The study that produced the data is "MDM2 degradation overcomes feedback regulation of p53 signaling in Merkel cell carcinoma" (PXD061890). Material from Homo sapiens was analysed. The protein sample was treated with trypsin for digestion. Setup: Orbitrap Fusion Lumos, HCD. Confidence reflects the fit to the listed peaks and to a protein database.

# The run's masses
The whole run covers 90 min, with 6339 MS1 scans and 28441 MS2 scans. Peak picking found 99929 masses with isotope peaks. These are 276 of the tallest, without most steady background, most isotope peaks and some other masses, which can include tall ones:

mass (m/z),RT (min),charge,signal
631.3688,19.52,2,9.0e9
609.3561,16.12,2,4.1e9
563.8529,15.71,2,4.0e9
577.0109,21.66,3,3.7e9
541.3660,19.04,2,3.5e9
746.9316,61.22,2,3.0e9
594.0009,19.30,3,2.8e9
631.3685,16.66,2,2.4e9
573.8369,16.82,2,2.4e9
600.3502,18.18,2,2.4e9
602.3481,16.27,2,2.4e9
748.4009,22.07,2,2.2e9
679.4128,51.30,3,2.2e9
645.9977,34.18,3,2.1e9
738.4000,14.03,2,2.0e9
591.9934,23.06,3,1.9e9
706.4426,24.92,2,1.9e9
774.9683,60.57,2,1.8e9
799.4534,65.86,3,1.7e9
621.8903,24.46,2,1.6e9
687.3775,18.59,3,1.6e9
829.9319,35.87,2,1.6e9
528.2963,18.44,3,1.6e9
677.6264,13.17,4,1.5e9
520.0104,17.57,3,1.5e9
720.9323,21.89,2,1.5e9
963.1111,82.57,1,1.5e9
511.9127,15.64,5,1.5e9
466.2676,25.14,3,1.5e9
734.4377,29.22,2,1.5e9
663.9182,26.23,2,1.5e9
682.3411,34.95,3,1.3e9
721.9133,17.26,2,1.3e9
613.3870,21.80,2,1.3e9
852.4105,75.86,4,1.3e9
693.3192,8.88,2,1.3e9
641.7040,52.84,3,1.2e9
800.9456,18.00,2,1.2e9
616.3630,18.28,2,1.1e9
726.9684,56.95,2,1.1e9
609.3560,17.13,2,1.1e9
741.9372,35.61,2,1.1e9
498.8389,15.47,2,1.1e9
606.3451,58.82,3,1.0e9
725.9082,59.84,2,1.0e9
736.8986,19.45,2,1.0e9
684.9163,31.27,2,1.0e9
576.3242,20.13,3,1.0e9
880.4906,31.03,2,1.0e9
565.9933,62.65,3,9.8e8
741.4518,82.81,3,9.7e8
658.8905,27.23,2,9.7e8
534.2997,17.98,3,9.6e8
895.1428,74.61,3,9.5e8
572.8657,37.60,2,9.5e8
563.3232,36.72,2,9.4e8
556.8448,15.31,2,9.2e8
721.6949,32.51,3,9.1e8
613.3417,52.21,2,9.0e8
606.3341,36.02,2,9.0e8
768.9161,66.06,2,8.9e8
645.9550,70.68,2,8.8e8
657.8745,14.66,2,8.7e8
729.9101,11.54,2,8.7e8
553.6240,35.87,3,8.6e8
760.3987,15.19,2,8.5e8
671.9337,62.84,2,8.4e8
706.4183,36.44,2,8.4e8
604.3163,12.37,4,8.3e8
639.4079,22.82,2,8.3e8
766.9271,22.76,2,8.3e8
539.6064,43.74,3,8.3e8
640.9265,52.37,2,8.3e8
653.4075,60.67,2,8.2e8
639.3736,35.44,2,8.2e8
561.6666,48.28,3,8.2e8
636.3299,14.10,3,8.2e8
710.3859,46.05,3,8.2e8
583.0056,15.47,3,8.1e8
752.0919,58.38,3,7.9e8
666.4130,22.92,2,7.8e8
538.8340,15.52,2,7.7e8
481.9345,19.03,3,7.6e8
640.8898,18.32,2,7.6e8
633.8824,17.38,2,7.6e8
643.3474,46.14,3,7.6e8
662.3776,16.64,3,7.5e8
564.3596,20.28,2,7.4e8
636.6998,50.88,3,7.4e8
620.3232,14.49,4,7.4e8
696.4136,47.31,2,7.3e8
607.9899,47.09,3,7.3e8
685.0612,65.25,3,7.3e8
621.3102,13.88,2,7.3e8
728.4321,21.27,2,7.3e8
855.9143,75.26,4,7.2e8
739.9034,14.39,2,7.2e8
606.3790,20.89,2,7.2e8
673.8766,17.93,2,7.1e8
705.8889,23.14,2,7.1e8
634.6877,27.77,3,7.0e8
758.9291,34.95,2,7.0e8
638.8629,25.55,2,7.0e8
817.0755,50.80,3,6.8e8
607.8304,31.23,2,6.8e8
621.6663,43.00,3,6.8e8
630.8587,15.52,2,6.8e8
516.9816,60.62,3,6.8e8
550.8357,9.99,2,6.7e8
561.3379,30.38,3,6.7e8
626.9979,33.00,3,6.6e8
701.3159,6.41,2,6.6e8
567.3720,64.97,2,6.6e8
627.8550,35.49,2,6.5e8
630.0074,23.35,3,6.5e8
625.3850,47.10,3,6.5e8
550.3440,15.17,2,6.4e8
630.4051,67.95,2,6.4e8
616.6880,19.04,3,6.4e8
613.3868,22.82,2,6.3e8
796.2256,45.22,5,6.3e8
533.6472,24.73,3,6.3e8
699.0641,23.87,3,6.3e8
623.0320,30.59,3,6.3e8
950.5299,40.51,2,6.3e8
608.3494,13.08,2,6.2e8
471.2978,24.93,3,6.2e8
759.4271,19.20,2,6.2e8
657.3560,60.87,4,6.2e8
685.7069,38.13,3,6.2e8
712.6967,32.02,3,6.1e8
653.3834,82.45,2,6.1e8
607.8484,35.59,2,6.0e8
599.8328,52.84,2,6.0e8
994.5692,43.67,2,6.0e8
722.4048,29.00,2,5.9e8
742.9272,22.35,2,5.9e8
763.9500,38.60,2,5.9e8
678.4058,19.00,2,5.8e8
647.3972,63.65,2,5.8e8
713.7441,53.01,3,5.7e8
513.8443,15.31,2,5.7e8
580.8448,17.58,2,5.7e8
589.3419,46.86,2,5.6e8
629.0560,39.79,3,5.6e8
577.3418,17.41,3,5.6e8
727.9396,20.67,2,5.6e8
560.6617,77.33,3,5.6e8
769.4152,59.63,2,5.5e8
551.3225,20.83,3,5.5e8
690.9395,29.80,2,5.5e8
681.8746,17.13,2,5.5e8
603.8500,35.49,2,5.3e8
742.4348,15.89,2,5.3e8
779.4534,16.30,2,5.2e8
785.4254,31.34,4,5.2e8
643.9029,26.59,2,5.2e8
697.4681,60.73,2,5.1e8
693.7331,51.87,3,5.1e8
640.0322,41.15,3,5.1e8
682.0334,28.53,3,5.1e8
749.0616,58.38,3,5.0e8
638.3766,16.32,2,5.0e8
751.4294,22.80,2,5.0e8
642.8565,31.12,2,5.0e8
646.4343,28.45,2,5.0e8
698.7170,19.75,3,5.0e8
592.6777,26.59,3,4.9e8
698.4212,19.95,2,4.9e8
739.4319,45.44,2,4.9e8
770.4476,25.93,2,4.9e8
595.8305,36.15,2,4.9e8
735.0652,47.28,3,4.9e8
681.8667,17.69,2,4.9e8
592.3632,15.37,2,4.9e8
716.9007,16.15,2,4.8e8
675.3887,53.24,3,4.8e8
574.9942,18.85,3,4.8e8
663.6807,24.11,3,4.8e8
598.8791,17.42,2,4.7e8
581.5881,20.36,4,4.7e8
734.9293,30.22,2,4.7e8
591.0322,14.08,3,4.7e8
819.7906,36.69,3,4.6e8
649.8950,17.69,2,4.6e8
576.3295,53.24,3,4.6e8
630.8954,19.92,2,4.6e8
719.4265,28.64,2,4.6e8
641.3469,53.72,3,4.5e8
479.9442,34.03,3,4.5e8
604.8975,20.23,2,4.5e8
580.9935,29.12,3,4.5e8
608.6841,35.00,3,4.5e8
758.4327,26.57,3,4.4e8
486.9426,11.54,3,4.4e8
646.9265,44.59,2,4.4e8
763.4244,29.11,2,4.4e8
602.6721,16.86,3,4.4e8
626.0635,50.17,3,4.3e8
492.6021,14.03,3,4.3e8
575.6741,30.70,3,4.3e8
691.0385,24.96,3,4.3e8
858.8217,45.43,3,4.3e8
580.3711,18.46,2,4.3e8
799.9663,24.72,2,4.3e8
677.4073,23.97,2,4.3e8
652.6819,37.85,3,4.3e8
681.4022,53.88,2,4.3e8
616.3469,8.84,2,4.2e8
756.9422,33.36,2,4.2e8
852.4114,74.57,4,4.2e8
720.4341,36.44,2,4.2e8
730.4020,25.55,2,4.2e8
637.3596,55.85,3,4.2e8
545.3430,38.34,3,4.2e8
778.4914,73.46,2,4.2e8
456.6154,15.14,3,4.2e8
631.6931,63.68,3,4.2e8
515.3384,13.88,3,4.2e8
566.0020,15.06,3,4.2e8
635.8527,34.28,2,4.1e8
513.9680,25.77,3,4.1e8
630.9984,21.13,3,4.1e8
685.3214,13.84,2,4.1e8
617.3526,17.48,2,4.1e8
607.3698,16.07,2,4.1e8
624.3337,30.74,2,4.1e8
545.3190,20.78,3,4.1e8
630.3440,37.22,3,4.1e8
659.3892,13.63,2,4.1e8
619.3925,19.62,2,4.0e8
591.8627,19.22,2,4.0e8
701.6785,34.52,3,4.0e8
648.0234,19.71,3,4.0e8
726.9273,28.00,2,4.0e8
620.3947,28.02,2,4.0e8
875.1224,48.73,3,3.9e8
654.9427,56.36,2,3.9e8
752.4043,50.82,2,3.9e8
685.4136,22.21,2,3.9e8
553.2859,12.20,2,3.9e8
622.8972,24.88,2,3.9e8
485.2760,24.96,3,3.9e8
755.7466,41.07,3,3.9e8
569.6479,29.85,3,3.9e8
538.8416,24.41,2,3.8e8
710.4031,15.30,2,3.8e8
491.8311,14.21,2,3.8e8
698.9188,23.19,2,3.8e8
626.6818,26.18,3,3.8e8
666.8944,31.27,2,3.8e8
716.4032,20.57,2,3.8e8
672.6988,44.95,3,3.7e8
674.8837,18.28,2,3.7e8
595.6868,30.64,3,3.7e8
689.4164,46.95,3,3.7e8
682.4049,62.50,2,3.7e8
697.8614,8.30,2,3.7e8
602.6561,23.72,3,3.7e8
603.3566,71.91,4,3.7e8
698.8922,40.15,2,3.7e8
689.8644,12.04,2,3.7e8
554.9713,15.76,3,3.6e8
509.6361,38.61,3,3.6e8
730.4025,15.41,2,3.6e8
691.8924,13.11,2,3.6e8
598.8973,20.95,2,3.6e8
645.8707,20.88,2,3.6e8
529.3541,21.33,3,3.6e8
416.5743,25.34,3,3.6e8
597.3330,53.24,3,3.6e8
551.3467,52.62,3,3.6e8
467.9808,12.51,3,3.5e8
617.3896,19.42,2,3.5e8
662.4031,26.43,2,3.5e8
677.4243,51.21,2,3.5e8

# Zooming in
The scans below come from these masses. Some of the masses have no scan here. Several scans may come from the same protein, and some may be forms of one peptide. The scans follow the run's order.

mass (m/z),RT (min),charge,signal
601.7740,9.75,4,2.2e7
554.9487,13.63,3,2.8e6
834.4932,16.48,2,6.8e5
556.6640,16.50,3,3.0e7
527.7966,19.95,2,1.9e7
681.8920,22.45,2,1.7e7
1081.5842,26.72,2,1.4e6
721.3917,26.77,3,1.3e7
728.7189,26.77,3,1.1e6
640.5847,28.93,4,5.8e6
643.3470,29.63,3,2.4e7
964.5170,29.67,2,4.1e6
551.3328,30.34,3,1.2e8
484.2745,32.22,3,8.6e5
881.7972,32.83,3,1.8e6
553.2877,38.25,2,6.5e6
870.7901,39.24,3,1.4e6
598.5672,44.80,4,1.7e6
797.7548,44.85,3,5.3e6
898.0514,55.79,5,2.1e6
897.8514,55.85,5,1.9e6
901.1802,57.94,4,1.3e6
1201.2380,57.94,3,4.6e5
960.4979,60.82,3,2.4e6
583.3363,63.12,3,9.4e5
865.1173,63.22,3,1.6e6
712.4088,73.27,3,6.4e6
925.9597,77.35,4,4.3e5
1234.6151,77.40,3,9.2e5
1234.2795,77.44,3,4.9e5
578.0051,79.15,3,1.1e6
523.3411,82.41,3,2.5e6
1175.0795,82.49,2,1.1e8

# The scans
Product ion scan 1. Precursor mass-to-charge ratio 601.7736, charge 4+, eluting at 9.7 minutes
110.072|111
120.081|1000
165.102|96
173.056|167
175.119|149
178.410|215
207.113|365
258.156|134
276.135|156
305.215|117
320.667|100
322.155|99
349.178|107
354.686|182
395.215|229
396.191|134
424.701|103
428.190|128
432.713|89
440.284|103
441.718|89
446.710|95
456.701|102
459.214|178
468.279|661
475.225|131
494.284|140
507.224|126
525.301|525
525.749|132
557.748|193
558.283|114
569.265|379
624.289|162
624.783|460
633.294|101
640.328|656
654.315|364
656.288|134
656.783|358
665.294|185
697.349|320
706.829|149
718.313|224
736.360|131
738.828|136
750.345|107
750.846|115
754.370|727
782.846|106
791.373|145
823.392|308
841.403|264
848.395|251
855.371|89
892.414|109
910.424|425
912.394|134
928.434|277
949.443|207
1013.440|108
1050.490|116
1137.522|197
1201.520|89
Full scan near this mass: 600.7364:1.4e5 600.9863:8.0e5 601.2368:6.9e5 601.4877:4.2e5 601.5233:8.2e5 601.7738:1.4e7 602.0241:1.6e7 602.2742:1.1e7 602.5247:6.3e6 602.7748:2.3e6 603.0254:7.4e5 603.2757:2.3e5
Fragment assignments: immonium H at 110.072, immonium F at 120.081, internal-GD at 173.056, y1 at 175.119, y2-64 at 258.156, internal-FQ at 276.135, cleaved tag at 305.215, y2 at 322.155, y3-64 at 395.215, y6-64^2 at 396.191, y7-64^2 at 424.701, y6^2 at 428.190, a1 at 440.284, y7^2 at 456.701, y3 at 459.214, b1 at 468.279, y8-64^2 at 475.225, y4-64 at 494.284, y8^2 at 507.224, b2 at 525.301, y9-64^2 at 525.749, y9^2 at 557.748, y4 at 558.283, y11-64^2 at 633.294, b3 at 640.328, y5-64 at 654.315, y11-18^2 at 656.288, y11-17^2 at 656.783, y11^2 at 665.294, b4 at 697.349, y12-64^2 at 706.829, y5 at 718.313, b5-18 at 736.360, y12^2 at 738.828, b5 at 754.370, y6-64 at 791.373, b6-18 at 823.392, b6 at 841.403, y7-64 at 848.395, y6 at 855.371, b7-18 at 910.424, y7 at 912.394, b7 at 928.434, y8-64 at 949.443, y8 at 1013.440, y9-64 at 1050.490, y10-64 at 1137.522, y10 at 1201.520
First choice: (tmtpro)-YGDGGSSFQSTTGHC(cam)VHM(ox)R, high, 99%

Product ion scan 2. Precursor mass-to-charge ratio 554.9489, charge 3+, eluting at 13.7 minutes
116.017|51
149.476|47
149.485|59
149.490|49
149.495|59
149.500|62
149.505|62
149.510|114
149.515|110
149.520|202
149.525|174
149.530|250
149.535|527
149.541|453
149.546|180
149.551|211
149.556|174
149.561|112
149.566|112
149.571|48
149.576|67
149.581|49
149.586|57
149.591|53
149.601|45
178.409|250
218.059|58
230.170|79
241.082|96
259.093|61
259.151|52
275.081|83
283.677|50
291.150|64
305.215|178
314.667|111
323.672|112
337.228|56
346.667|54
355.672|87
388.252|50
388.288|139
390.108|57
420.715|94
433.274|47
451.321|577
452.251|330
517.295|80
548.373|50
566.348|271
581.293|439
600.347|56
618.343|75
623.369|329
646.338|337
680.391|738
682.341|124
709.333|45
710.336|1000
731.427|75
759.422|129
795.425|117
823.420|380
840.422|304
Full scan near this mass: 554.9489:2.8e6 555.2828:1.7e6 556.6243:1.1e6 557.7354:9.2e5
Fragment assignments: internal-C(cam)G at 218.059, internal-EE-18 at 241.082, internal-EE at 259.093, internal-C(cam)GG at 275.081, y2^2 at 283.677, cleaved tag at 305.215, internal-C(cam)GGD at 390.108, y5^2 at 420.715, y1 at 451.321, b1 at 452.251, b2-64 at 517.295, y2 at 566.348, b2 at 581.293, y3 at 623.369, b3-64 at 646.338, y4 at 680.391, a3 at 682.341, b3 at 710.336, b4-64 at 759.422, a4 at 795.425, b4 at 823.420, y5 at 840.422
First choice: (tmtpro)-M(ox)EEIC(cam)GGDK(tmtpro), fairly high, 90%

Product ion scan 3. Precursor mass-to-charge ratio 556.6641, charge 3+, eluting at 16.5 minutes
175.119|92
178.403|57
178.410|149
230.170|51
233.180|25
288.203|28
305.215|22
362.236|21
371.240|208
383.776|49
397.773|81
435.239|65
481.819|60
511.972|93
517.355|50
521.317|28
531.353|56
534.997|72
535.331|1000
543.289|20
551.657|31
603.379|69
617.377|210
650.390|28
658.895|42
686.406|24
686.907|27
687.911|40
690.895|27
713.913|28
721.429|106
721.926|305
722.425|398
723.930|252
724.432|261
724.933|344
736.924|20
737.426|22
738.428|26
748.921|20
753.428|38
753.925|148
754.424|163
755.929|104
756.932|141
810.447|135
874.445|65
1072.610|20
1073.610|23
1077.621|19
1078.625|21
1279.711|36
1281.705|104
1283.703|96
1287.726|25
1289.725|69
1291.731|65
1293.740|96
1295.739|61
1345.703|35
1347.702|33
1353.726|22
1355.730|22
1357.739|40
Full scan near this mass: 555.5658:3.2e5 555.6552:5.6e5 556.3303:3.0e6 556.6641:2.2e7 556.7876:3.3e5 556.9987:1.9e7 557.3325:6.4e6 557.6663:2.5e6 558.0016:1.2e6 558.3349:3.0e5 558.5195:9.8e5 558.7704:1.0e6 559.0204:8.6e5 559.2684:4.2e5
Fragment assignments: y1 at 175.119, y2 at 288.203, cleaved tag at 305.215, b1 at 362.236, y3-64 at 371.240, b2^2 at 397.773, y3 at 435.239, b4^2 at 481.819, b5^2 at 531.353, precursor-64^3 at 535.331, y5-64 at 543.289, b7^2 at 617.377, b8^2 at 690.895, b9-18^2 at 738.428, y8-64 at 810.447, y8 at 874.445, y9-17 at 1289.725
First choice: (tmtpro)-GK(tmtpro)PAVGDM(ox)LR, fairly high, 90%

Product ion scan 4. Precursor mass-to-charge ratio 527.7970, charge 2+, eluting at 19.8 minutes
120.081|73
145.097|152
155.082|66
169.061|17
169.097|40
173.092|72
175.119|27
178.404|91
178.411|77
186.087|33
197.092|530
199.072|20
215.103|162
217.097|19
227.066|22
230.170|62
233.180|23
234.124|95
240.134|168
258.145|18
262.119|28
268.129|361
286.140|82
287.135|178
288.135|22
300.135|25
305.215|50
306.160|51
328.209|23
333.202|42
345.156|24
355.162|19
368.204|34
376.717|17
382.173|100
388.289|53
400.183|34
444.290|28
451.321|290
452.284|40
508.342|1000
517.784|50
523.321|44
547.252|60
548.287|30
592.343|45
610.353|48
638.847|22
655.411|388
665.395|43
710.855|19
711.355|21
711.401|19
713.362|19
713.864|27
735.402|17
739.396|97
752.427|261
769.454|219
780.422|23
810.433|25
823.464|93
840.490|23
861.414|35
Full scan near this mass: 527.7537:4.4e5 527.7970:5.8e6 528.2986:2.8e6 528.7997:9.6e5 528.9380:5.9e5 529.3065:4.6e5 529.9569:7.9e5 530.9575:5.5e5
Fragment assignments: immonium F at 120.081, internal-TA-28 at 145.097, internal-TA-18 at 155.082, internal-TA at 173.092, internal-AN at 186.087, b2-18 at 197.092, b2 at 215.103, internal-NF-28 at 234.124, a3 at 258.145, internal-NF at 262.119, b3-18 at 268.129, b3 at 286.140, internal-TAN at 287.135, cleaved tag at 305.215, y4-17^2 at 376.717, b4-18 at 382.173, b4 at 400.183, y1 at 451.321, y2 at 508.342, b5 at 547.252, y3 at 655.411, y4-17 at 752.427, y4 at 769.454, y5-17 at 823.464, y5 at 840.490
First choice: (ac)-ATANFGK(tmtpro), high, 99%

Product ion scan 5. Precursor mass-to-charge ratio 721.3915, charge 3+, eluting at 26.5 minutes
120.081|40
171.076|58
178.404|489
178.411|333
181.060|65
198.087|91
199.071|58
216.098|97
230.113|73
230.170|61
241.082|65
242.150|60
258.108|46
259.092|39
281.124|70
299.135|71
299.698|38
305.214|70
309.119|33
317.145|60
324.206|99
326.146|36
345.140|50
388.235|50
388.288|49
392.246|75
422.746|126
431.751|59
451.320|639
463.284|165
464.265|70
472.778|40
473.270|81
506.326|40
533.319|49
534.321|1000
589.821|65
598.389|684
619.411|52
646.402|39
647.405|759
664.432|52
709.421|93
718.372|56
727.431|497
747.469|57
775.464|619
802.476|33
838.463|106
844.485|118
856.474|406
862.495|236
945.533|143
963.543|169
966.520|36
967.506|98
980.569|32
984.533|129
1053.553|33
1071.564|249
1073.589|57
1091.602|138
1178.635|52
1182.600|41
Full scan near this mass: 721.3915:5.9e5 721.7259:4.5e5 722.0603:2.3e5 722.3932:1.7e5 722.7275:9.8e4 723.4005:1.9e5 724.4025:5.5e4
Fragment assignments: immonium F at 120.081, internal-QS-18 at 198.087, internal-QS at 216.098, internal-TQ at 230.113, internal-EE-18 at 241.082, internal-LQ at 242.150, internal-QE at 258.108, internal-EE at 259.092, internal-QST-18 at 299.135, y2^2 at 299.698, cleaved tag at 305.214, internal-QST at 317.145, internal-SQE at 345.140, b1 at 392.246, y1 at 451.320, b2 at 463.284, a3 at 506.326, b3 at 534.321, y2 at 598.389, a4 at 619.411, b4 at 647.405, y3-18 at 709.421, y3 at 727.431, a5 at 747.469, b5 at 775.464, y4-18 at 838.463, b6-18 at 844.485, y4 at 856.474, b6 at 862.495, b7-18 at 945.533, b7 at 963.543, y5-18 at 966.520, y5-17 at 967.506, y5 at 984.533, y6-18 at 1053.553, y6 at 1071.564, b8-18 at 1073.589, b8 at 1091.602, b9 at 1178.635, y7-17 at 1182.600
First choice: (tmtpro)-SAALQSTQSQEEFK(tmtpro), high, 99%

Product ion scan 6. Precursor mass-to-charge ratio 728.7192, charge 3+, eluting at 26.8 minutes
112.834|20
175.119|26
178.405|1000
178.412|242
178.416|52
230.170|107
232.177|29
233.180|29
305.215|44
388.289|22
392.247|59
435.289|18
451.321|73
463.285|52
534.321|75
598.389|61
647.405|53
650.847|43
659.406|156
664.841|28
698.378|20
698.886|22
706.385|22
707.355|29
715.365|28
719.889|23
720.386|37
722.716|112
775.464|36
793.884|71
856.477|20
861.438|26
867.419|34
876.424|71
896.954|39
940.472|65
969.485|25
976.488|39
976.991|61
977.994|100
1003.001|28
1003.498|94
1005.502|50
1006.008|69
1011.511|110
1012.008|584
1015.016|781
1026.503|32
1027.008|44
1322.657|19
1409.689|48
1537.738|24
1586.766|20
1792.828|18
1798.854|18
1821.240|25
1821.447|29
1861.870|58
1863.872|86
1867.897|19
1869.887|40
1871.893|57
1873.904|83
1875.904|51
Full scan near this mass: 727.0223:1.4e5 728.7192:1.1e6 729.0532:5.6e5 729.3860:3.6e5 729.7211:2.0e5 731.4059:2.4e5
Fragment assignments: cleaved tag at 305.215, b1 at 392.247, a2 at 435.289, y1 at 451.321, b2 at 463.285, b3 at 534.321, y2 at 598.389, b4 at 647.405, precursor-18^3 at 722.716, b5 at 775.464, y12^2 at 861.438, y13^2 at 896.954, y8 at 1322.657, y9 at 1409.689, y10 at 1537.738, b12 at 1586.766
First choice: (tmtpro)-SAALQSTQSQEEFK(tmtpro) and a sodium ion in place of a proton (+21.982 Da), position not fixed by the fragments, low, 40%

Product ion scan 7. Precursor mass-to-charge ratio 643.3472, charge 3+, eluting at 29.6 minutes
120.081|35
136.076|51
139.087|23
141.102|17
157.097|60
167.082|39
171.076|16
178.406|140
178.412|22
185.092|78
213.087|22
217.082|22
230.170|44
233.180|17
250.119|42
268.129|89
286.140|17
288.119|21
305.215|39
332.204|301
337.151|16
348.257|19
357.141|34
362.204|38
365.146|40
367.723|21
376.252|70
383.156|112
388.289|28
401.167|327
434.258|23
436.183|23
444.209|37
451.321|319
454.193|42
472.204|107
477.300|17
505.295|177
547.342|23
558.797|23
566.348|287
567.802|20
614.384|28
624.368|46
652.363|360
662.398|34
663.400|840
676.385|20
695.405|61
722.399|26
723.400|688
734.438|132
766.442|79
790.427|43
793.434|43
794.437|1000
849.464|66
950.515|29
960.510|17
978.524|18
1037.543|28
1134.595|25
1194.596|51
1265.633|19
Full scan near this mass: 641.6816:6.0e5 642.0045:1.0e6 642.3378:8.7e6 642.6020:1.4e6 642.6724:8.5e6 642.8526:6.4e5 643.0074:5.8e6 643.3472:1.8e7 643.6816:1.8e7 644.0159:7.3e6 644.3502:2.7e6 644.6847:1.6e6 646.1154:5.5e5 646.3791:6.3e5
Fragment assignments: immonium F at 120.081, internal-PS-28 at 157.097, internal-PS-18 at 167.082, internal-PS at 185.092, internal-PD at 213.087, internal-TD at 217.082, internal-PST-18 at 268.129, internal-PST at 286.140, internal-TDA at 288.119, cleaved tag at 305.215, y3^2 at 332.204, a1 at 348.257, y4^2 at 367.723, b1 at 376.252, internal-PSTD at 401.167, y1 at 451.321, internal-PSTDA at 472.204, a2 at 477.300, b2 at 505.295, y8-18^2 at 558.797, y2 at 566.348, y8^2 at 567.802, a3 at 624.368, b3 at 652.363, y3 at 663.400, a4 at 695.405, b4 at 723.400, y4 at 734.438, a5 at 766.442, b5 at 794.437, y5 at 849.464, y6 at 950.515, b7-18 at 960.510, b7 at 978.524, y7 at 1037.543, y8 at 1134.595, b9 at 1194.596, b10 at 1265.633
First choice: (tmtpro)-AEFAAPSTDAPDK(tmtpro), high, 99%

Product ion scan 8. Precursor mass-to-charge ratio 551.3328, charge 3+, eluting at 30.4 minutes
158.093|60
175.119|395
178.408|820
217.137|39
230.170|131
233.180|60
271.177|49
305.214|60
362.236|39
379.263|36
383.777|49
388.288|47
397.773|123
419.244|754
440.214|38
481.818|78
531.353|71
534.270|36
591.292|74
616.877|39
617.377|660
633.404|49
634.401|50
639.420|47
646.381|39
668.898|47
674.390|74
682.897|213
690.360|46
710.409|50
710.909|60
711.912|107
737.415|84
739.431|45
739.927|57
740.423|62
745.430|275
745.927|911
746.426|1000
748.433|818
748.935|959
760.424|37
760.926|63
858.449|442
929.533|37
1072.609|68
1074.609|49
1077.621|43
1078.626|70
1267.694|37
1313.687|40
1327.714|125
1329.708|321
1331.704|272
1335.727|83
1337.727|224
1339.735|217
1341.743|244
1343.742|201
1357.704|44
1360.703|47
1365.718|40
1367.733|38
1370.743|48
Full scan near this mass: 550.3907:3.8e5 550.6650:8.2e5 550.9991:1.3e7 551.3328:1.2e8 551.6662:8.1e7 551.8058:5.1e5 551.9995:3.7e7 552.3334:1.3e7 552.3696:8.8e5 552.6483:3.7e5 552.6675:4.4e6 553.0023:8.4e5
Relative to scan 3, this peptide measures about 15.99 Da lighter. Shared peaks include scan 3's b1, b2^2, b4^2, b5^2, b7^2 and y1. Moved by the same mass, divided by the ion's charge: that scan's b8^2 to 682.897, y3 to 419.244, y8 to 858.449.
Fragment assignments: y1-17 at 158.093, y1 at 175.119, y2-17 at 271.177, cleaved tag at 305.214, b1 at 362.236, b2^2 at 397.773, y3 at 419.244, internal-PAVGD at 440.214, b4^2 at 481.818, b5^2 at 531.353, y4 at 534.270, y5 at 591.292, b7^2 at 617.377, b8^2 at 682.897, y6 at 690.360, y8 at 858.449
First choice: (tmtpro)-GK(tmtpro)PAVGDMLR, high, 99%

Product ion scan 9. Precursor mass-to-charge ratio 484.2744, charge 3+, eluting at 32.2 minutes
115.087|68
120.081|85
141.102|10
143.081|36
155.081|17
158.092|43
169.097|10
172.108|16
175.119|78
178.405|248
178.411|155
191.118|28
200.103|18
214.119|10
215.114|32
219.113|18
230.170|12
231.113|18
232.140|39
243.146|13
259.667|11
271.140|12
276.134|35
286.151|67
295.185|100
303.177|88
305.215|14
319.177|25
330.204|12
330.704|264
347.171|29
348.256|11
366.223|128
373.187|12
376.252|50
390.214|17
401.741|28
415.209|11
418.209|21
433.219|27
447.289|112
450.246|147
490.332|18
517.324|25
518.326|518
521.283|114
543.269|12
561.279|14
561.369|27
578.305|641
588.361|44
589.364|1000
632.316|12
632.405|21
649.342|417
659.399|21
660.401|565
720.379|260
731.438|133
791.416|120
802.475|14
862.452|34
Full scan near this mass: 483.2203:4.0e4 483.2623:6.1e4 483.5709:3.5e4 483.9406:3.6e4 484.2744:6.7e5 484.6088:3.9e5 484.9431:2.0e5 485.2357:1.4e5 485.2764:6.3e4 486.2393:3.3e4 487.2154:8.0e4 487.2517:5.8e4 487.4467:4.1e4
Fragment assignments: internal-AA-28 at 115.087, immonium F at 120.081, internal-AA at 143.081, y1-17 at 158.092, y1 at 175.119, internal-AF-28 at 191.118, internal-AAG at 200.103, internal-AAA at 214.119, y2-17 at 215.114, internal-AF at 219.113, y2 at 232.140, internal-AAAG at 271.140, internal-GAF at 276.134, y3-17 at 286.151, y3 at 303.177, cleaved tag at 305.215, internal-AGAF at 347.171, a1 at 348.256, b1 at 376.252, y4-17 at 433.219, b2 at 447.289, y4 at 450.246, a3 at 490.332, b3 at 518.326, y5 at 521.283, y6-17 at 561.279, a4 at 561.369, y6 at 578.305, b4 at 589.364, y7-17 at 632.316, a5 at 632.405, y7 at 649.342, b5 at 660.401, y8 at 720.379, b6 at 731.438, y9 at 791.416, b7 at 802.475, y10 at 862.452
First choice: (tmtpro)-AAAAAAAAGAFAGR, high, 99%

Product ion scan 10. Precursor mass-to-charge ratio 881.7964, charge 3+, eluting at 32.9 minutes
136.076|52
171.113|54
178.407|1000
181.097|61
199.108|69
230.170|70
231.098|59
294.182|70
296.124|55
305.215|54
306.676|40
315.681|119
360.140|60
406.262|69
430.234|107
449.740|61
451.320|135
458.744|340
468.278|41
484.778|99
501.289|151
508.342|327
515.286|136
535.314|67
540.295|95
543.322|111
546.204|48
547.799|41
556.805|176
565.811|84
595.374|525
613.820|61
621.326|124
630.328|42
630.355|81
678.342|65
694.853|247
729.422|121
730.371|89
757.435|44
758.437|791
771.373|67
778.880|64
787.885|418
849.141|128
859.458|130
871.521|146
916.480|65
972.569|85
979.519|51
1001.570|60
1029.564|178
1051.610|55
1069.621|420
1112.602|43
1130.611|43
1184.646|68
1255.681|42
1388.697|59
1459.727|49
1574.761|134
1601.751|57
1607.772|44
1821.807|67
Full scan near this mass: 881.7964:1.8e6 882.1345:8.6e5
Fragment assignments: none made
First choice: no confident match

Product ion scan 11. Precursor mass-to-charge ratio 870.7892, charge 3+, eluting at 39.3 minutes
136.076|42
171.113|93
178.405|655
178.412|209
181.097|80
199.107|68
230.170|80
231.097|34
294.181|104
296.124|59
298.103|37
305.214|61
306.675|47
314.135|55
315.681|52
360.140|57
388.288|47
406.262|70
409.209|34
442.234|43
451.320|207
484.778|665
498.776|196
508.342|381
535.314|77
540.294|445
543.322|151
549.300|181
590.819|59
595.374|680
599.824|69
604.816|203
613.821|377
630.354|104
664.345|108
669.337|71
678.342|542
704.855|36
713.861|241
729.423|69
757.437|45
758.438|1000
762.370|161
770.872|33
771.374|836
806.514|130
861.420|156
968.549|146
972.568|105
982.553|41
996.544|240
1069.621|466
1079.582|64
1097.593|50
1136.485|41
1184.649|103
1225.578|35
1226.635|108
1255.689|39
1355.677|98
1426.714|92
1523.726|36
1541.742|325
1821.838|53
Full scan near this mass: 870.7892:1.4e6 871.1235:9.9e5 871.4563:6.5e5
Fragment assignments: immonium Y at 136.076, internal-GI at 171.113, internal-PT-18 at 181.097, internal-PT at 199.107, internal-TE at 231.097, internal-DPT-18 at 296.124, cleaved tag at 305.214, b3-18^2 at 306.675, internal-DPT at 314.135, b3^2 at 315.681, internal-TEE at 360.140, b1 at 406.262, b6^2 at 442.234, y1 at 451.320, b7^2 at 498.776, y2 at 508.342, y7^2 at 535.314, b8-18^2 at 540.294, b2 at 543.322, b8^2 at 549.300, y3 at 595.374, b9-18^2 at 604.816, b9^2 at 613.821, b3 at 630.354, b10-18^2 at 669.337, b10^2 at 678.342, b11-18^2 at 704.855, b11^2 at 713.861, b4 at 729.423, y4 at 758.438, b12-18^2 at 762.370, b12^2 at 771.374, b14-18^2 at 861.420, a7 at 968.549, y6 at 972.568, b7 at 996.544, y7 at 1069.621, b8-18 at 1079.582, b8 at 1097.593, y8 at 1184.649, b9 at 1226.635, y9 at 1255.689, b10 at 1355.677, b11 at 1426.714, b12-18 at 1523.726, b12 at 1541.742
First choice: (tmtpro)-THSVN(-nh3)GITEEADPTIYSGK(tmtpro), medium, 75%

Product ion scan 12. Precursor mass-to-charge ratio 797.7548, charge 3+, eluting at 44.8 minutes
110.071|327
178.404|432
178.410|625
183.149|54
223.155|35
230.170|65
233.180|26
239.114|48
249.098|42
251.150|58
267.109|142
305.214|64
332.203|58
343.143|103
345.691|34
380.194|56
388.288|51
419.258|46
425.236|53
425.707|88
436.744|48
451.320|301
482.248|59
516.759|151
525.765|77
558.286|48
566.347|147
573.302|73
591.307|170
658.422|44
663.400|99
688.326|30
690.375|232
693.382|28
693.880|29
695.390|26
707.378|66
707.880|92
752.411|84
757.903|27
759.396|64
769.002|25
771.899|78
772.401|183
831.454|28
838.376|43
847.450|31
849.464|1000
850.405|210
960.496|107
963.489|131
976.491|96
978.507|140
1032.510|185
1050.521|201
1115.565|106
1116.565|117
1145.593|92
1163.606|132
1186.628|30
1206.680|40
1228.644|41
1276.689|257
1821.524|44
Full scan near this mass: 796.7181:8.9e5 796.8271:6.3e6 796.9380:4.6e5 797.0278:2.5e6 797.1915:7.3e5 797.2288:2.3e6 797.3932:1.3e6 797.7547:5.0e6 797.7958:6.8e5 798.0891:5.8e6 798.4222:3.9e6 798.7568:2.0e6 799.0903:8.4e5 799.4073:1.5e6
Fragment assignments: immonium H at 110.071, internal-LH-28 at 223.155, internal-HE-28 at 239.114, internal-HE-18 at 249.098, internal-LH at 251.150, internal-HE at 267.109, cleaved tag at 305.214, internal-LHE at 380.194, b1 at 419.258, y5^2 at 425.236, y1 at 451.320, y7^2 at 558.286, y2 at 566.347, b3 at 591.307, b4 at 690.375, y3 at 695.390, b10^2 at 707.378, b10^2 M+1 at 707.880, y4 at 752.411, b11^2 at 771.899, y5-18 at 831.454, y5 at 849.464, b5 at 850.405, y6-18 at 960.496, b6 at 963.489, y6 at 978.507, b7-18 at 1032.510, b7 at 1050.521, y7 at 1115.565, y7 M+1 at 1116.565, b8-18 at 1145.593, b8 at 1163.606, y8 at 1228.644, b9 at 1276.689
First choice: (tmtpro)-NGDVC(cam)ISILHEPGEDK(tmtpro), high, 99%

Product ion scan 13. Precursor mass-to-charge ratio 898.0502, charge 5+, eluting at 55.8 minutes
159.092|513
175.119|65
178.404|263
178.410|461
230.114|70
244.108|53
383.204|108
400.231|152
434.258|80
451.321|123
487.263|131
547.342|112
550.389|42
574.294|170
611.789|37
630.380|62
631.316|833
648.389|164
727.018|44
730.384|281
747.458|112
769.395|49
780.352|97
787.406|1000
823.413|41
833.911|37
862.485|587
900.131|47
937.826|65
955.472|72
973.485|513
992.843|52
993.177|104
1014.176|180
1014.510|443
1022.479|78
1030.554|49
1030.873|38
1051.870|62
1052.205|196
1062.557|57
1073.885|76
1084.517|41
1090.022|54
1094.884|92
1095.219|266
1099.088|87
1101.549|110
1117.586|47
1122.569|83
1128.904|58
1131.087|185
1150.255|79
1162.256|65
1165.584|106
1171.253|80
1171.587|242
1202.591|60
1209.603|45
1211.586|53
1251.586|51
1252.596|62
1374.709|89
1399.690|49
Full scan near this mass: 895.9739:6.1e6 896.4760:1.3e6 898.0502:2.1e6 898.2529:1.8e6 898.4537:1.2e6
Fragment assignments: immonium W at 159.092, y1 at 175.119, internal-TQ at 230.114, internal-WG at 244.108, y3-17 at 383.204, y3 at 400.231, b1 at 434.258, y4 at 487.263, b2 at 547.342, y5 at 574.294, b3-18 at 630.380, y6 at 631.316, b3 at 648.389, y7 at 730.384, b4 at 747.458, y8-18 at 769.395, y8 at 787.406, b5 at 862.485, y9-18 at 955.472, y9 at 973.485, b25^3 at 1014.176, b25^3 M+1 at 1014.510, b26^3 at 1051.870, b26^3 M+1 at 1052.205, b17^2 at 1062.557, y10-17 at 1084.517, b27^3 at 1094.884, b27^3 M+1 at 1095.219, y10 at 1101.549, b18-17^2 at 1122.569, b18^2 at 1131.087, b29^3 at 1171.253, b29^3 M+1 at 1171.587, y11 at 1202.591, b11 at 1374.709
First choice: (tmtpro)-ELTVDPTAAGDVRPIM(ox)HHPPNQIDDLETQWGVGSSPQR as its M+2 isotope, low, 50%; alternatively (tmtpro)-ELTVDPTAAGDVRPIM(ox)HHPPN(deam)QIDDLETQWGVGSSPQR as its M+1 isotope, very low, 30%; alternatively (tmtpro)-ELTVDPTAAGDVRPIM(ox)HHPPNQ(deam)IDDLETQWGVGSSPQR as its M+1 isotope, very low, 10%

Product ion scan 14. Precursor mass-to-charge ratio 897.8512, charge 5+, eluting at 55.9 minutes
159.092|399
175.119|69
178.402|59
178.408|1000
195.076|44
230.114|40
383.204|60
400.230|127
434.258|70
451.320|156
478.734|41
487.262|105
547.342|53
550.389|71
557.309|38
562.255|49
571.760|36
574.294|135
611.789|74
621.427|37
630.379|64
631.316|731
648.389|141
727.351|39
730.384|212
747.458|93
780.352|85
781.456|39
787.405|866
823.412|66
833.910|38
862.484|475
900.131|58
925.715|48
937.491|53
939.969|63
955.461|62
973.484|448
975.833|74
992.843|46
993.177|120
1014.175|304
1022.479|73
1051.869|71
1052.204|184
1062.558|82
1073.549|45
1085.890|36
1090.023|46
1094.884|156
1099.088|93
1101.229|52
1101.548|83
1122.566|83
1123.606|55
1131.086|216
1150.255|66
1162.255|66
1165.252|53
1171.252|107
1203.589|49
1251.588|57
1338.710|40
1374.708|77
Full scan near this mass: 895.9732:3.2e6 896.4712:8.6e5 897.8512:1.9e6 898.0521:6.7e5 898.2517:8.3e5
Fragment assignments: immonium W at 159.092, y1 at 175.119, internal-TQ at 230.114, y3-17 at 383.204, y3 at 400.230, b1 at 434.258, y9-17^2 at 478.734, y4 at 487.262, b2 at 547.342, y5 at 574.294, b3-18 at 630.379, y6 at 631.316, b3 at 648.389, y7 at 730.384, b4 at 747.458, y8 at 787.405, b5 at 862.484, b23^3 at 937.491, y9 at 973.484, b24^3 at 975.833, b25^3 at 1014.175, b26^3 at 1051.869, b26^3 M+1 at 1052.204, b17^2 at 1062.558, b27^3 at 1094.884, y10 at 1101.548, b18-17^2 at 1122.566, b18^2 at 1131.086, b29^3 at 1171.252, b11 at 1374.708
First choice: (tmtpro)-ELTVDPTAAGDVRPIM(ox)HHPPNQIDDLETQWGVGSSPQR as its M+1 isotope, fairly high, 85%; alternatively (tmtpro)-ELTVDPTAAGDVRPIMH(ox)HPPNQIDDLETQWGVGSSPQR as its M+1 isotope, very low, 5%

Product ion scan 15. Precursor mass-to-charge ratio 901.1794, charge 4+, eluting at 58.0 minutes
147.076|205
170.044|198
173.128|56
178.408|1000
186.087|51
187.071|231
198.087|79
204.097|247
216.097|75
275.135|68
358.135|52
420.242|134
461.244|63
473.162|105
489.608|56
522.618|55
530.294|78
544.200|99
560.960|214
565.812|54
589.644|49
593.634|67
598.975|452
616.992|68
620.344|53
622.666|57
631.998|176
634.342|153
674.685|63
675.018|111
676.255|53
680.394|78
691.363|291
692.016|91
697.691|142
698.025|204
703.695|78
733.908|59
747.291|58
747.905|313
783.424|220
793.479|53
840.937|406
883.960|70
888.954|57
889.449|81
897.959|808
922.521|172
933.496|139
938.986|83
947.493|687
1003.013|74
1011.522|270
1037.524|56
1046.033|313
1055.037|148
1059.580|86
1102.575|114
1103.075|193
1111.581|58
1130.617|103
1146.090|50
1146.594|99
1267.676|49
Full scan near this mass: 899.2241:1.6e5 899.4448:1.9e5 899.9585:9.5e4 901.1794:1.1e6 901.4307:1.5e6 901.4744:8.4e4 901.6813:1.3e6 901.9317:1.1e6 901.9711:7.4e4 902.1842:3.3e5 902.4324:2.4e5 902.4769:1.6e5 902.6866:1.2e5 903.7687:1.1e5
Fragment assignments: y1 at 147.076, y2-18 at 186.087, y2-17 at 187.071, internal-QS-18 at 198.087, y2 at 204.097, internal-QS at 216.097, y3 at 275.135, internal-GDNA at 358.135, b1 at 420.242, b9^3 at 461.244, b11^3 at 522.618, b6^2 at 530.294, y6-17 at 544.200, b12^3 at 560.960, b7^2 at 565.812, b13^3 at 598.975, b14^3 at 631.998, b8^2 at 634.342, b15^3 at 674.685, b15^3 M+1 at 675.018, y7 at 676.255, b3 at 680.394, b9^2 at 691.363, b16^3 at 703.695, y8 at 747.291, b10^2 at 747.905, b11^2 at 783.424, b4 at 793.479, b12^2 at 840.937, b13-18^2 at 888.954, b13-17^2 at 889.449, b13^2 at 897.959, b5 at 922.521, b14-17^2 at 938.986, b14^2 at 947.493, b15-17^2 at 1003.013, b15^2 at 1011.522, b16-18^2 at 1046.033, b16^2 at 1055.037, b6 at 1059.580, b17-18^2 at 1102.575, b17-17^2 at 1103.075, b17^2 at 1111.581, b7 at 1130.617, b18-18^2 at 1146.090, b18-18^2 M+1 at 1146.594, b8 at 1267.676
First choice: (tmtpro)-DLFLEHAHNLADNVQSISTENTTADGDNAGQ, high, 99%

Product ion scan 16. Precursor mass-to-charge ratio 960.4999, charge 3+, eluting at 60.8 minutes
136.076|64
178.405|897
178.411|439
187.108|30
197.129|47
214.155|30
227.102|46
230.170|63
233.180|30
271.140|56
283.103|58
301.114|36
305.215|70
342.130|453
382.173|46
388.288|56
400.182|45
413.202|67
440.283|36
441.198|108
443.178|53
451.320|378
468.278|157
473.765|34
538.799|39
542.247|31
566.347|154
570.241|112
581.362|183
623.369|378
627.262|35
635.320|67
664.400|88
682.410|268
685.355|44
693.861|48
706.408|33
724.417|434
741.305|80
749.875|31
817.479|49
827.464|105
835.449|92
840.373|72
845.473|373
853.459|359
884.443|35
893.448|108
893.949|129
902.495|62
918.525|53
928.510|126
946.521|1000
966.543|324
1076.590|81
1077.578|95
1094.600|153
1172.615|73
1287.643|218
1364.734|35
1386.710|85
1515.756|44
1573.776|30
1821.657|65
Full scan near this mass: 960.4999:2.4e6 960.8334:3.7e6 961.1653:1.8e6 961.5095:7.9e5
Fragment assignments: immonium Y at 136.076, internal-PE at 227.102, internal-GNV at 271.140, internal-EGN-18 at 283.103, internal-EGN at 301.114, cleaved tag at 305.215, internal-PED at 342.130, internal-VEGN at 400.182, a1 at 440.283, internal-PEDV at 441.198, internal-TPED at 443.178, y1 at 451.320, b1 at 468.278, y7-18^2 at 538.799, y2 at 566.347, internal-PEDVE at 570.241, b2 at 581.362, y3 at 623.369, internal-PEDVEG at 627.262, b3-18 at 664.400, b3 at 682.410, y4-18 at 706.408, y4 at 724.417, a4 at 817.479, b4-18 at 827.464, y5-18 at 835.449, b4 at 845.473, y5 at 853.459, a5 at 918.525, b5-18 at 928.510, b5 at 946.521, y6 at 966.543, y7-18 at 1076.590, y7-17 at 1077.578, y7 at 1094.600, b7 at 1172.615, b8 at 1287.643, y10 at 1364.734, b9 at 1386.710, b10 at 1515.756
First choice: (tmtpro)-YLTYTPEDVEGNVQLETGDK(tmtpro), high, 99%

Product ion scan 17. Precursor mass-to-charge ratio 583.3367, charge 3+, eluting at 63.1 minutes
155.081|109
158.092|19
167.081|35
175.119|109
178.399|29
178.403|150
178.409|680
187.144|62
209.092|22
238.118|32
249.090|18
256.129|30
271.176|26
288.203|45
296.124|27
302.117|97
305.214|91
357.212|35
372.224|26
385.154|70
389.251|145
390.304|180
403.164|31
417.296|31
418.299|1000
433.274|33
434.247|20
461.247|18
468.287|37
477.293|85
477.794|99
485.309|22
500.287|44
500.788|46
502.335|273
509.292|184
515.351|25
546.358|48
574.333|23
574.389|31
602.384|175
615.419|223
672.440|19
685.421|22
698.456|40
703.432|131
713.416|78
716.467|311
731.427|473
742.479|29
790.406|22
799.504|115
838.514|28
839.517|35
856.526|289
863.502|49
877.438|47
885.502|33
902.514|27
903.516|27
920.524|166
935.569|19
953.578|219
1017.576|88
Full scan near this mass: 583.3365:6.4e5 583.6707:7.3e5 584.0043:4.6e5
Fragment assignments: internal-PG at 155.081, y1-17 at 158.092, y1 at 175.119, internal-M(ox)T at 249.090, y2-17 at 271.176, y2 at 288.203, internal-PGM(ox) at 302.117, cleaved tag at 305.214, y3-17 at 372.224, y3 at 389.251, a1 at 390.304, internal-PGM(ox)T at 403.164, b1 at 418.299, y9-64^2 at 477.293, y9-64^2 M+1 at 477.794, y4-17 at 485.309, y9-18^2 at 500.287, y9-18^2 M+1 at 500.788, y4 at 502.335, y9^2 at 509.292, b2 at 515.351, a3 at 574.389, b3 at 602.384, y5 at 615.419, y6-18 at 698.456, a4 at 703.432, b4-18 at 713.416, y6 at 716.467, b4 at 731.427, y7-64 at 799.504, y8-64 at 856.526, y7 at 863.502, b6 at 885.502, y8-18 at 902.514, y8-18 M+1 at 903.516, y8 at 920.524, y9-64 at 953.578, y9 at 1017.576
First choice: (tmtpro)-LPSEPGM(ox)TLLTIR, high, 99%

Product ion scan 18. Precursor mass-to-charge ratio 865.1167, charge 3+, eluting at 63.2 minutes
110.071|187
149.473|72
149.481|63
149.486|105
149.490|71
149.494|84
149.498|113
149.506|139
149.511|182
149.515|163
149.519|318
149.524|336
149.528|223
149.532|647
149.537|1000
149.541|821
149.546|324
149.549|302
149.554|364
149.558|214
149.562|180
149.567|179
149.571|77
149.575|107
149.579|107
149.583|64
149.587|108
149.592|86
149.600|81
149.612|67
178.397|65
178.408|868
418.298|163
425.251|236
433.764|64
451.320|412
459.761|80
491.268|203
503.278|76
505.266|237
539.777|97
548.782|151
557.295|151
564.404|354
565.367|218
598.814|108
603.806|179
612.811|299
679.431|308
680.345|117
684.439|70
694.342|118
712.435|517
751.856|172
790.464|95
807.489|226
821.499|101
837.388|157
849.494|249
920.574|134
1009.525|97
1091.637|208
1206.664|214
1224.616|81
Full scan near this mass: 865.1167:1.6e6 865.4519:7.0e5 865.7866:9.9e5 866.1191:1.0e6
Fragment assignments: immonium H at 110.071, b1 at 418.298, b4^2 at 425.251, y1 at 451.320, b5^2 at 505.266, b6-18^2 at 539.777, b6^2 at 548.782, y2 at 564.404, b2 at 565.367, b7-18^2 at 603.806, b7^2 at 612.811, y3 at 679.431, a3 at 684.439, b8^2 at 694.342, b3 at 712.435, b9^2 at 751.856, y4-17 at 790.464, y4 at 807.489, a4 at 821.499, b11^2 at 837.388, b4 at 849.494, y5 at 920.574, b5 at 1009.525, y7 at 1091.637, y8 at 1206.664, b7 at 1224.616
First choice: (tmtpro)-LFFHC(cam)SQYN(deam)GNLQDLK(tmtpro), high, 99%

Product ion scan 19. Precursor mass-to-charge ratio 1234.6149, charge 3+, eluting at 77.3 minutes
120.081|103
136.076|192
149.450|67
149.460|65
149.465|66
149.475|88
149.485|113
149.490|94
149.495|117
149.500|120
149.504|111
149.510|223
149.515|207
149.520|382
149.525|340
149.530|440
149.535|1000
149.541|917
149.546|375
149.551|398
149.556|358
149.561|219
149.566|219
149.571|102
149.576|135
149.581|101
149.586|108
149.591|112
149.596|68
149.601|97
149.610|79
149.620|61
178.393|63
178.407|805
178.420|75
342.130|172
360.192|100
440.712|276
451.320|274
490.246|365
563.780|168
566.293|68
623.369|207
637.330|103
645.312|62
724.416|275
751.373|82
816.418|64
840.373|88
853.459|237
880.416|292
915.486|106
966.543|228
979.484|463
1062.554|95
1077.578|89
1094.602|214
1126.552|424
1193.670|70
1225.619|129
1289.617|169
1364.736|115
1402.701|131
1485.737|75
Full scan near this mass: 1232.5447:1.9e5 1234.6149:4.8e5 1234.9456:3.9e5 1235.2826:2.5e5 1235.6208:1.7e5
Fragment assignments: immonium F at 120.081, immonium Y at 136.076, internal-PED at 342.130, y1 at 451.320, b2 at 566.293, y3 at 623.369, y4 at 724.416, b4 at 751.373, b5-64 at 816.418, y5 at 853.459, b5 at 880.416, b6-64 at 915.486, y6 at 966.543, b6 at 979.484, b7-64 at 1062.554, y7-17 at 1077.578, y7 at 1094.602, b7 at 1126.552, y8 at 1193.670, b8-64 at 1225.619, b8 at 1289.617, y10 at 1364.736, b9 at 1402.701, b10-18 at 1485.737
First choice: (tmtpro)-M(ox)NGQEVFYLTYTPEDVEGNVQLETGDK(tmtpro) as its M+1 isotope, high, 99%

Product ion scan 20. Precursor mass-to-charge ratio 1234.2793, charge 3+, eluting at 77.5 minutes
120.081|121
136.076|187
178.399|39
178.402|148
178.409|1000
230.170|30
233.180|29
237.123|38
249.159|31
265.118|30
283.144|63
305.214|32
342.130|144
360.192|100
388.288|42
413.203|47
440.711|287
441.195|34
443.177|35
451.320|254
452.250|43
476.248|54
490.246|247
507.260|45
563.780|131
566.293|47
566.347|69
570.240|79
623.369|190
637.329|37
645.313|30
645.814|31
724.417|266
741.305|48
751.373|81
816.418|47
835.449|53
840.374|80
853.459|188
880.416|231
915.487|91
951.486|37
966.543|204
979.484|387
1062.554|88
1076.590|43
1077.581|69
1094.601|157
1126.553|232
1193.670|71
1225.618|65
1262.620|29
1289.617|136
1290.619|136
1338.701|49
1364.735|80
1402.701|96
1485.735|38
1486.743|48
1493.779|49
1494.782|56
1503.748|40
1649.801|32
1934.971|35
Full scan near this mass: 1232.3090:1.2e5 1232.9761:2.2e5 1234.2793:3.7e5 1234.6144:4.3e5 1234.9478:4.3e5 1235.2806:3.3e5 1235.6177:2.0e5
Compared with scan 16, this peptide measures about 821.34 Da heavier. Recurring here: that scan's y1, y2, y3, y4, y5, y6, y7 and y10. Shifted by that mass: that scan's b1 to 1289.617 (b8 here), b2 to 1402.701 (b9 here), b3 to 1503.748 (b10 here).
Fragment assignments: immonium F at 120.081, immonium Y at 136.076, internal-TY-28 at 237.123, internal-TY at 265.118, cleaved tag at 305.214, internal-PED at 342.130, internal-PEDV at 441.195, internal-TPED at 443.177, y1 at 451.320, b1 at 452.250, b2 at 566.293, y2 at 566.347, internal-PEDVE at 570.240, y3 at 623.369, y4 at 724.417, b4 at 751.373, b5-64 at 816.418, y5-18 at 835.449, y5 at 853.459, b5 at 880.416, b6-64 at 915.487, a6 at 951.486, y6 at 966.543, b6 at 979.484, b7-64 at 1062.554, y7-18 at 1076.590, y7-17 at 1077.581, y7 at 1094.601, b7 at 1126.553, y8 at 1193.670, b8-64 at 1225.618, b8 at 1289.617, b8 M+1 at 1290.619, b9-64 at 1338.701, y10 at 1364.735, b9 at 1402.701, b10-18 at 1485.735, b10-18 M+1 at 1486.743, y11 at 1493.779, y11 M+1 at 1494.782, b10 at 1503.748
First choice: (tmtpro)-M(ox)NGQEVFYLTYTPEDVEGNVQLETGDK(tmtpro), high, 99%

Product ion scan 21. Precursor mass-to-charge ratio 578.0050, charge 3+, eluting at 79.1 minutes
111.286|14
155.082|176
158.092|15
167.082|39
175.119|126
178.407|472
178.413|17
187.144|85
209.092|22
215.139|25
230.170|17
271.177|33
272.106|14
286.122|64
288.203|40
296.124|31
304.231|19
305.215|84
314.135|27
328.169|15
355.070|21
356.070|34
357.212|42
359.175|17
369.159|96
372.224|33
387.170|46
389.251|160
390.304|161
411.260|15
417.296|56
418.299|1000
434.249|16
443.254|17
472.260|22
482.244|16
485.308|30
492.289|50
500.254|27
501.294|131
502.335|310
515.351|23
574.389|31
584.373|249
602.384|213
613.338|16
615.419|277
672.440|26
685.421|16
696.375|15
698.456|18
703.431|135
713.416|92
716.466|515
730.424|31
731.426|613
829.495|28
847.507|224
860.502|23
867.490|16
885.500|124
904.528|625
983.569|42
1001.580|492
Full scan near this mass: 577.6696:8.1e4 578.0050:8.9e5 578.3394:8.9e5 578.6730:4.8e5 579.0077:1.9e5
Compared with scan 17, the neutral mass is about 16.00 Da lighter. Recurring here: that scan's b4, b6, y1, y2, y3, y4, y5 and y6. Shifted by that mass, divided by the ion's charge: scan 17's y7 to 847.507, y8 to 904.528, y9 to 1001.580, y9^2 to 501.294.
Fragment assignments: internal-PG at 155.082, y1-17 at 158.092, y1 at 175.119, internal-TL-28 at 187.144, internal-TL at 215.139, y2-17 at 271.177, internal-PGM at 286.122, y2 at 288.203, internal-PSE-18 at 296.124, cleaved tag at 305.215, internal-PSE at 314.135, y3-17 at 372.224, internal-PGMT at 387.170, y3 at 389.251, a1 at 390.304, b1 at 418.299, y4-17 at 485.308, y9-18^2 at 492.289, internal-PGMTL at 500.254, y9^2 at 501.294, y4 at 502.335, b2 at 515.351, a3 at 574.389, b3-18 at 584.373, b3 at 602.384, internal-PGMTLL at 613.338, y5 at 615.419, y6-18 at 698.456, a4 at 703.431, b4-18 at 713.416, y6 at 716.466, b4 at 731.426, y7-18 at 829.495, y7 at 847.507, b6-18 at 867.490, b6 at 885.500, y8 at 904.528, y9-18 at 983.569, y9 at 1001.580
First choice: (tmtpro)-LPSEPGMTLLTIR, high, 99%

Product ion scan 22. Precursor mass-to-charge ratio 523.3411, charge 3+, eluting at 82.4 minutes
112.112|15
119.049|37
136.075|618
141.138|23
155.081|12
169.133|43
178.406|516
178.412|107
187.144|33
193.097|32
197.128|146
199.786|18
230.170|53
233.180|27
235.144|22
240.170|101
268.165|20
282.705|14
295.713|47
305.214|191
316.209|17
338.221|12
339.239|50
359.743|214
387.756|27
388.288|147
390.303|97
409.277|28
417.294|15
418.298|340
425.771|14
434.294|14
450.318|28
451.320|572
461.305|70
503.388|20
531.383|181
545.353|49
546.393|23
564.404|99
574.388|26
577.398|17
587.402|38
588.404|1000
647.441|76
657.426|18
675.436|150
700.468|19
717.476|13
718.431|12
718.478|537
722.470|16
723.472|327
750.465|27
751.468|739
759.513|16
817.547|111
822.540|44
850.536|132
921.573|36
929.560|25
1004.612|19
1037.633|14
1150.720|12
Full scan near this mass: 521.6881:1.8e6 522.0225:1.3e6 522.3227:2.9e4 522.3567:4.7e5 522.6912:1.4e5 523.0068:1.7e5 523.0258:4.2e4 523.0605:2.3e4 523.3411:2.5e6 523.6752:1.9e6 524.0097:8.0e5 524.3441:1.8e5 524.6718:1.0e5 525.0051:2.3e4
Fragment assignments: immonium Y at 136.075, internal-AT(-h2o) at 155.081, internal-T(-h2o)L-28 at 169.133, internal-T(-h2o)L at 197.128, internal-AT(-h2o)L at 268.165, y2^2 at 282.705, cleaved tag at 305.214, y4^2 at 359.743, a1 at 390.303, y5^2 at 409.277, b1 at 418.298, y1-17 at 434.294, y1 at 451.320, a2 at 503.388, b2 at 531.383, y2-18 at 546.393, y2 at 564.404, b3 at 588.404, y3 at 647.441, y4-18 at 700.468, y4 at 718.478, a4 at 723.472, b4 at 751.468, y5 at 817.547, a5 at 822.540, b5 at 850.536, b6 at 921.573, b7 at 1004.612, y7 at 1037.633, y8 at 1150.720
First choice: (tmtpro)-LLGYVAT(-h2o)LK(tmtpro), fairly high, 90%

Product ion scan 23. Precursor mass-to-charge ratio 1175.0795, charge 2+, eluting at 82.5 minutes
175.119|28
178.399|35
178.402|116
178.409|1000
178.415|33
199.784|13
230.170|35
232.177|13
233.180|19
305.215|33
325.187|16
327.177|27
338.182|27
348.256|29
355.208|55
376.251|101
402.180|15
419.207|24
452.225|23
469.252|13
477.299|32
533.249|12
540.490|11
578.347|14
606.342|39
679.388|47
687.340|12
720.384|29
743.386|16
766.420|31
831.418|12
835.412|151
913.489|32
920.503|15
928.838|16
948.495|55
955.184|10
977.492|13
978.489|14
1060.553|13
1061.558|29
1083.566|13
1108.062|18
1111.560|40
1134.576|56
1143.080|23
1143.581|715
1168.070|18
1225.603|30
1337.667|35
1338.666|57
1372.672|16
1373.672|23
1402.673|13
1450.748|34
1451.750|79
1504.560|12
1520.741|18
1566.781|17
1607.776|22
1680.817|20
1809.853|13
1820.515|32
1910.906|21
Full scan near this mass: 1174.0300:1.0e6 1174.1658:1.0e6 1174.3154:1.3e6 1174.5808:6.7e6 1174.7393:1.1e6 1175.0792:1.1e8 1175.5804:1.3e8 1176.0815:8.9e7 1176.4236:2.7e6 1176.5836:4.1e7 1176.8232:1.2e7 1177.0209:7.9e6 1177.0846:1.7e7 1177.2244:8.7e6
Fragment assignments: y1 at 175.119, cleaved tag at 305.215, a1 at 348.256, y3-64 at 355.208, b1 at 376.251, y3-17 at 402.180, y3 at 419.207, y4-64 at 469.252, b2 at 477.299, y4 at 533.249, a3 at 578.347, b3 at 606.342, y6-64 at 679.388, b4 at 720.384, y6 at 743.386, y7-64 at 766.420, b5 at 835.412, y8-64 at 913.489, a6 at 920.503, b6 at 948.495, y8 at 977.492, y8 M+1 at 978.489, y9-64 at 1060.553, a7 at 1083.566, b7 at 1111.560, precursor-64^2 at 1143.080, b8 at 1225.603, y11-64 at 1337.667, b9 at 1372.672, b9 M+1 at 1373.672, y12-64 at 1450.748
First choice: (tmtpro)-ATENDIYNFFSPLNPM(ox)R, high, 99%

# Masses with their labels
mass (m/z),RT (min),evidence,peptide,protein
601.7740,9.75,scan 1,(tmtpro)-YGDGGSSFQSTTGHC(cam)VHM(ox)R,HNRNPH2
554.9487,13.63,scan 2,(tmtpro)-M(ox)EEIC(cam)GGDK(tmtpro),-
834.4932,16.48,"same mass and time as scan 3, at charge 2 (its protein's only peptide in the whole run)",(tmtpro)-GK(tmtpro)PAVGDM(ox)LR,NUFIP2 (rests on one peptide)
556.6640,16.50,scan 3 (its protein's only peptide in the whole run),(tmtpro)-GK(tmtpro)PAVGDM(ox)LR,NUFIP2 (rests on one peptide)
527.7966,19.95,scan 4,(ac)-ATANFGK(tmtpro),KIF2A
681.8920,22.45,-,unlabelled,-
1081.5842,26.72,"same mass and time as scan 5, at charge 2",(tmtpro)-SAALQSTQSQEEFK(tmtpro),AIDA
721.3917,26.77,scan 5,(tmtpro)-SAALQSTQSQEEFK(tmtpro),AIDA
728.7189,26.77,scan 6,(tmtpro)-SAALQSTQSQEEFK(tmtpro) + a sodium ion in place of a proton (+21.982 Da) (site open) (only a guess),"AIDA, if the peptide is right"
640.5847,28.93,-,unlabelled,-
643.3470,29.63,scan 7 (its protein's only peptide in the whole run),(tmtpro)-AEFAAPSTDAPDK(tmtpro),EXOSC8 (rests on one peptide)
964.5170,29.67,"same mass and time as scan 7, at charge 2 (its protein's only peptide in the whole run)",(tmtpro)-AEFAAPSTDAPDK(tmtpro),EXOSC8 (rests on one peptide)
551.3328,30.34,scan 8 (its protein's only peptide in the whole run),(tmtpro)-GK(tmtpro)PAVGDMLR,NUFIP2 (rests on one peptide)
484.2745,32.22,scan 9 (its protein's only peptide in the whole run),(tmtpro)-AAAAAAAAGAFAGR,SLC15A4 (rests on one peptide)
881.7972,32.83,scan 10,unlabelled,-
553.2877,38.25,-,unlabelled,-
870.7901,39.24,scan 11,(tmtpro)-THSVN(-nh3)GITEEADPTIYSGK(tmtpro) (uncertain),"CSDE1, if the peptide is right"
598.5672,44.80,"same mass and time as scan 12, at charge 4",(tmtpro)-NGDVC(cam)ISILHEPGEDK(tmtpro),UBE2G1
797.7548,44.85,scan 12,(tmtpro)-NGDVC(cam)ISILHEPGEDK(tmtpro),UBE2G1
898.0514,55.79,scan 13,(tmtpro)-ELTVDPTAAGDVRPIM(ox)HHPPNQIDDLETQWGVGSSPQR as its M+2 isotope (uncertain),KIF2A
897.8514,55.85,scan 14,(tmtpro)-ELTVDPTAAGDVRPIM(ox)HHPPNQIDDLETQWGVGSSPQR as its M+1 isotope (site uncertain),KIF2A
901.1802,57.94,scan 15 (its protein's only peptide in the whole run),(tmtpro)-DLFLEHAHNLADNVQSISTENTTADGDNAGQ,CEBPG (rests on one peptide)
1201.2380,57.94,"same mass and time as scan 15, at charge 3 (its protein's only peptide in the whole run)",(tmtpro)-DLFLEHAHNLADNVQSISTENTTADGDNAGQ,CEBPG (rests on one peptide)
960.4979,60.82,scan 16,(tmtpro)-YLTYTPEDVEGNVQLETGDK(tmtpro),CSDE1
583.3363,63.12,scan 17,(tmtpro)-LPSEPGM(ox)TLLTIR,AIDA
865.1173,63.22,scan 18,(tmtpro)-LFFHC(cam)SQYN(deam)GNLQDLK(tmtpro),CSDE1
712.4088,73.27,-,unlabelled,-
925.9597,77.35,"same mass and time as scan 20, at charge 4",(tmtpro)-M(ox)NGQEVFYLTYTPEDVEGNVQLETGDK(tmtpro),a variant or close relative of CSDE1
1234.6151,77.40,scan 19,(tmtpro)-M(ox)NGQEVFYLTYTPEDVEGNVQLETGDK(tmtpro) as its M+1 isotope,a variant or close relative of CSDE1
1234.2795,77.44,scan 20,(tmtpro)-M(ox)NGQEVFYLTYTPEDVEGNVQLETGDK(tmtpro),a variant or close relative of CSDE1
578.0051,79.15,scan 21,(tmtpro)-LPSEPGMTLLTIR,AIDA
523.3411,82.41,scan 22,(tmtpro)-LLGYVAT(-h2o)LK(tmtpro),CSDE1
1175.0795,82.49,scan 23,(tmtpro)-ATENDIYNFFSPLNPM(ox)R,HNRNPH2

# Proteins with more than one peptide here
- Scans 1 and 23: 2 peptides of Heterogeneous nuclear ribonucleoprotein H2 (HNRNPH2, P55795). These scans cover residues 276-294 and 300-316 of its 449 residues.
- Scans 4, 13 and 14: 2 peptides of Kinesin-like protein KIF2A (KIF2A, O00139). These scans cover residues 2-8 and 552-589 of its 706 residues.
- Scans 5, 17 and 21: 2 peptides of Axin interactor, dorsalization-associated protein (AIDA, Q96BJ3). These scans cover residues 74-87 and 160-172 of its 306 residues. Scan 6 may belong here too.
- Scans 16, 18, 19, 20 and 22: 4 peptides of Cold shock domain-containing protein E1 (CSDE1, O75534) or of its close relatives. Scan 11 may belong here too.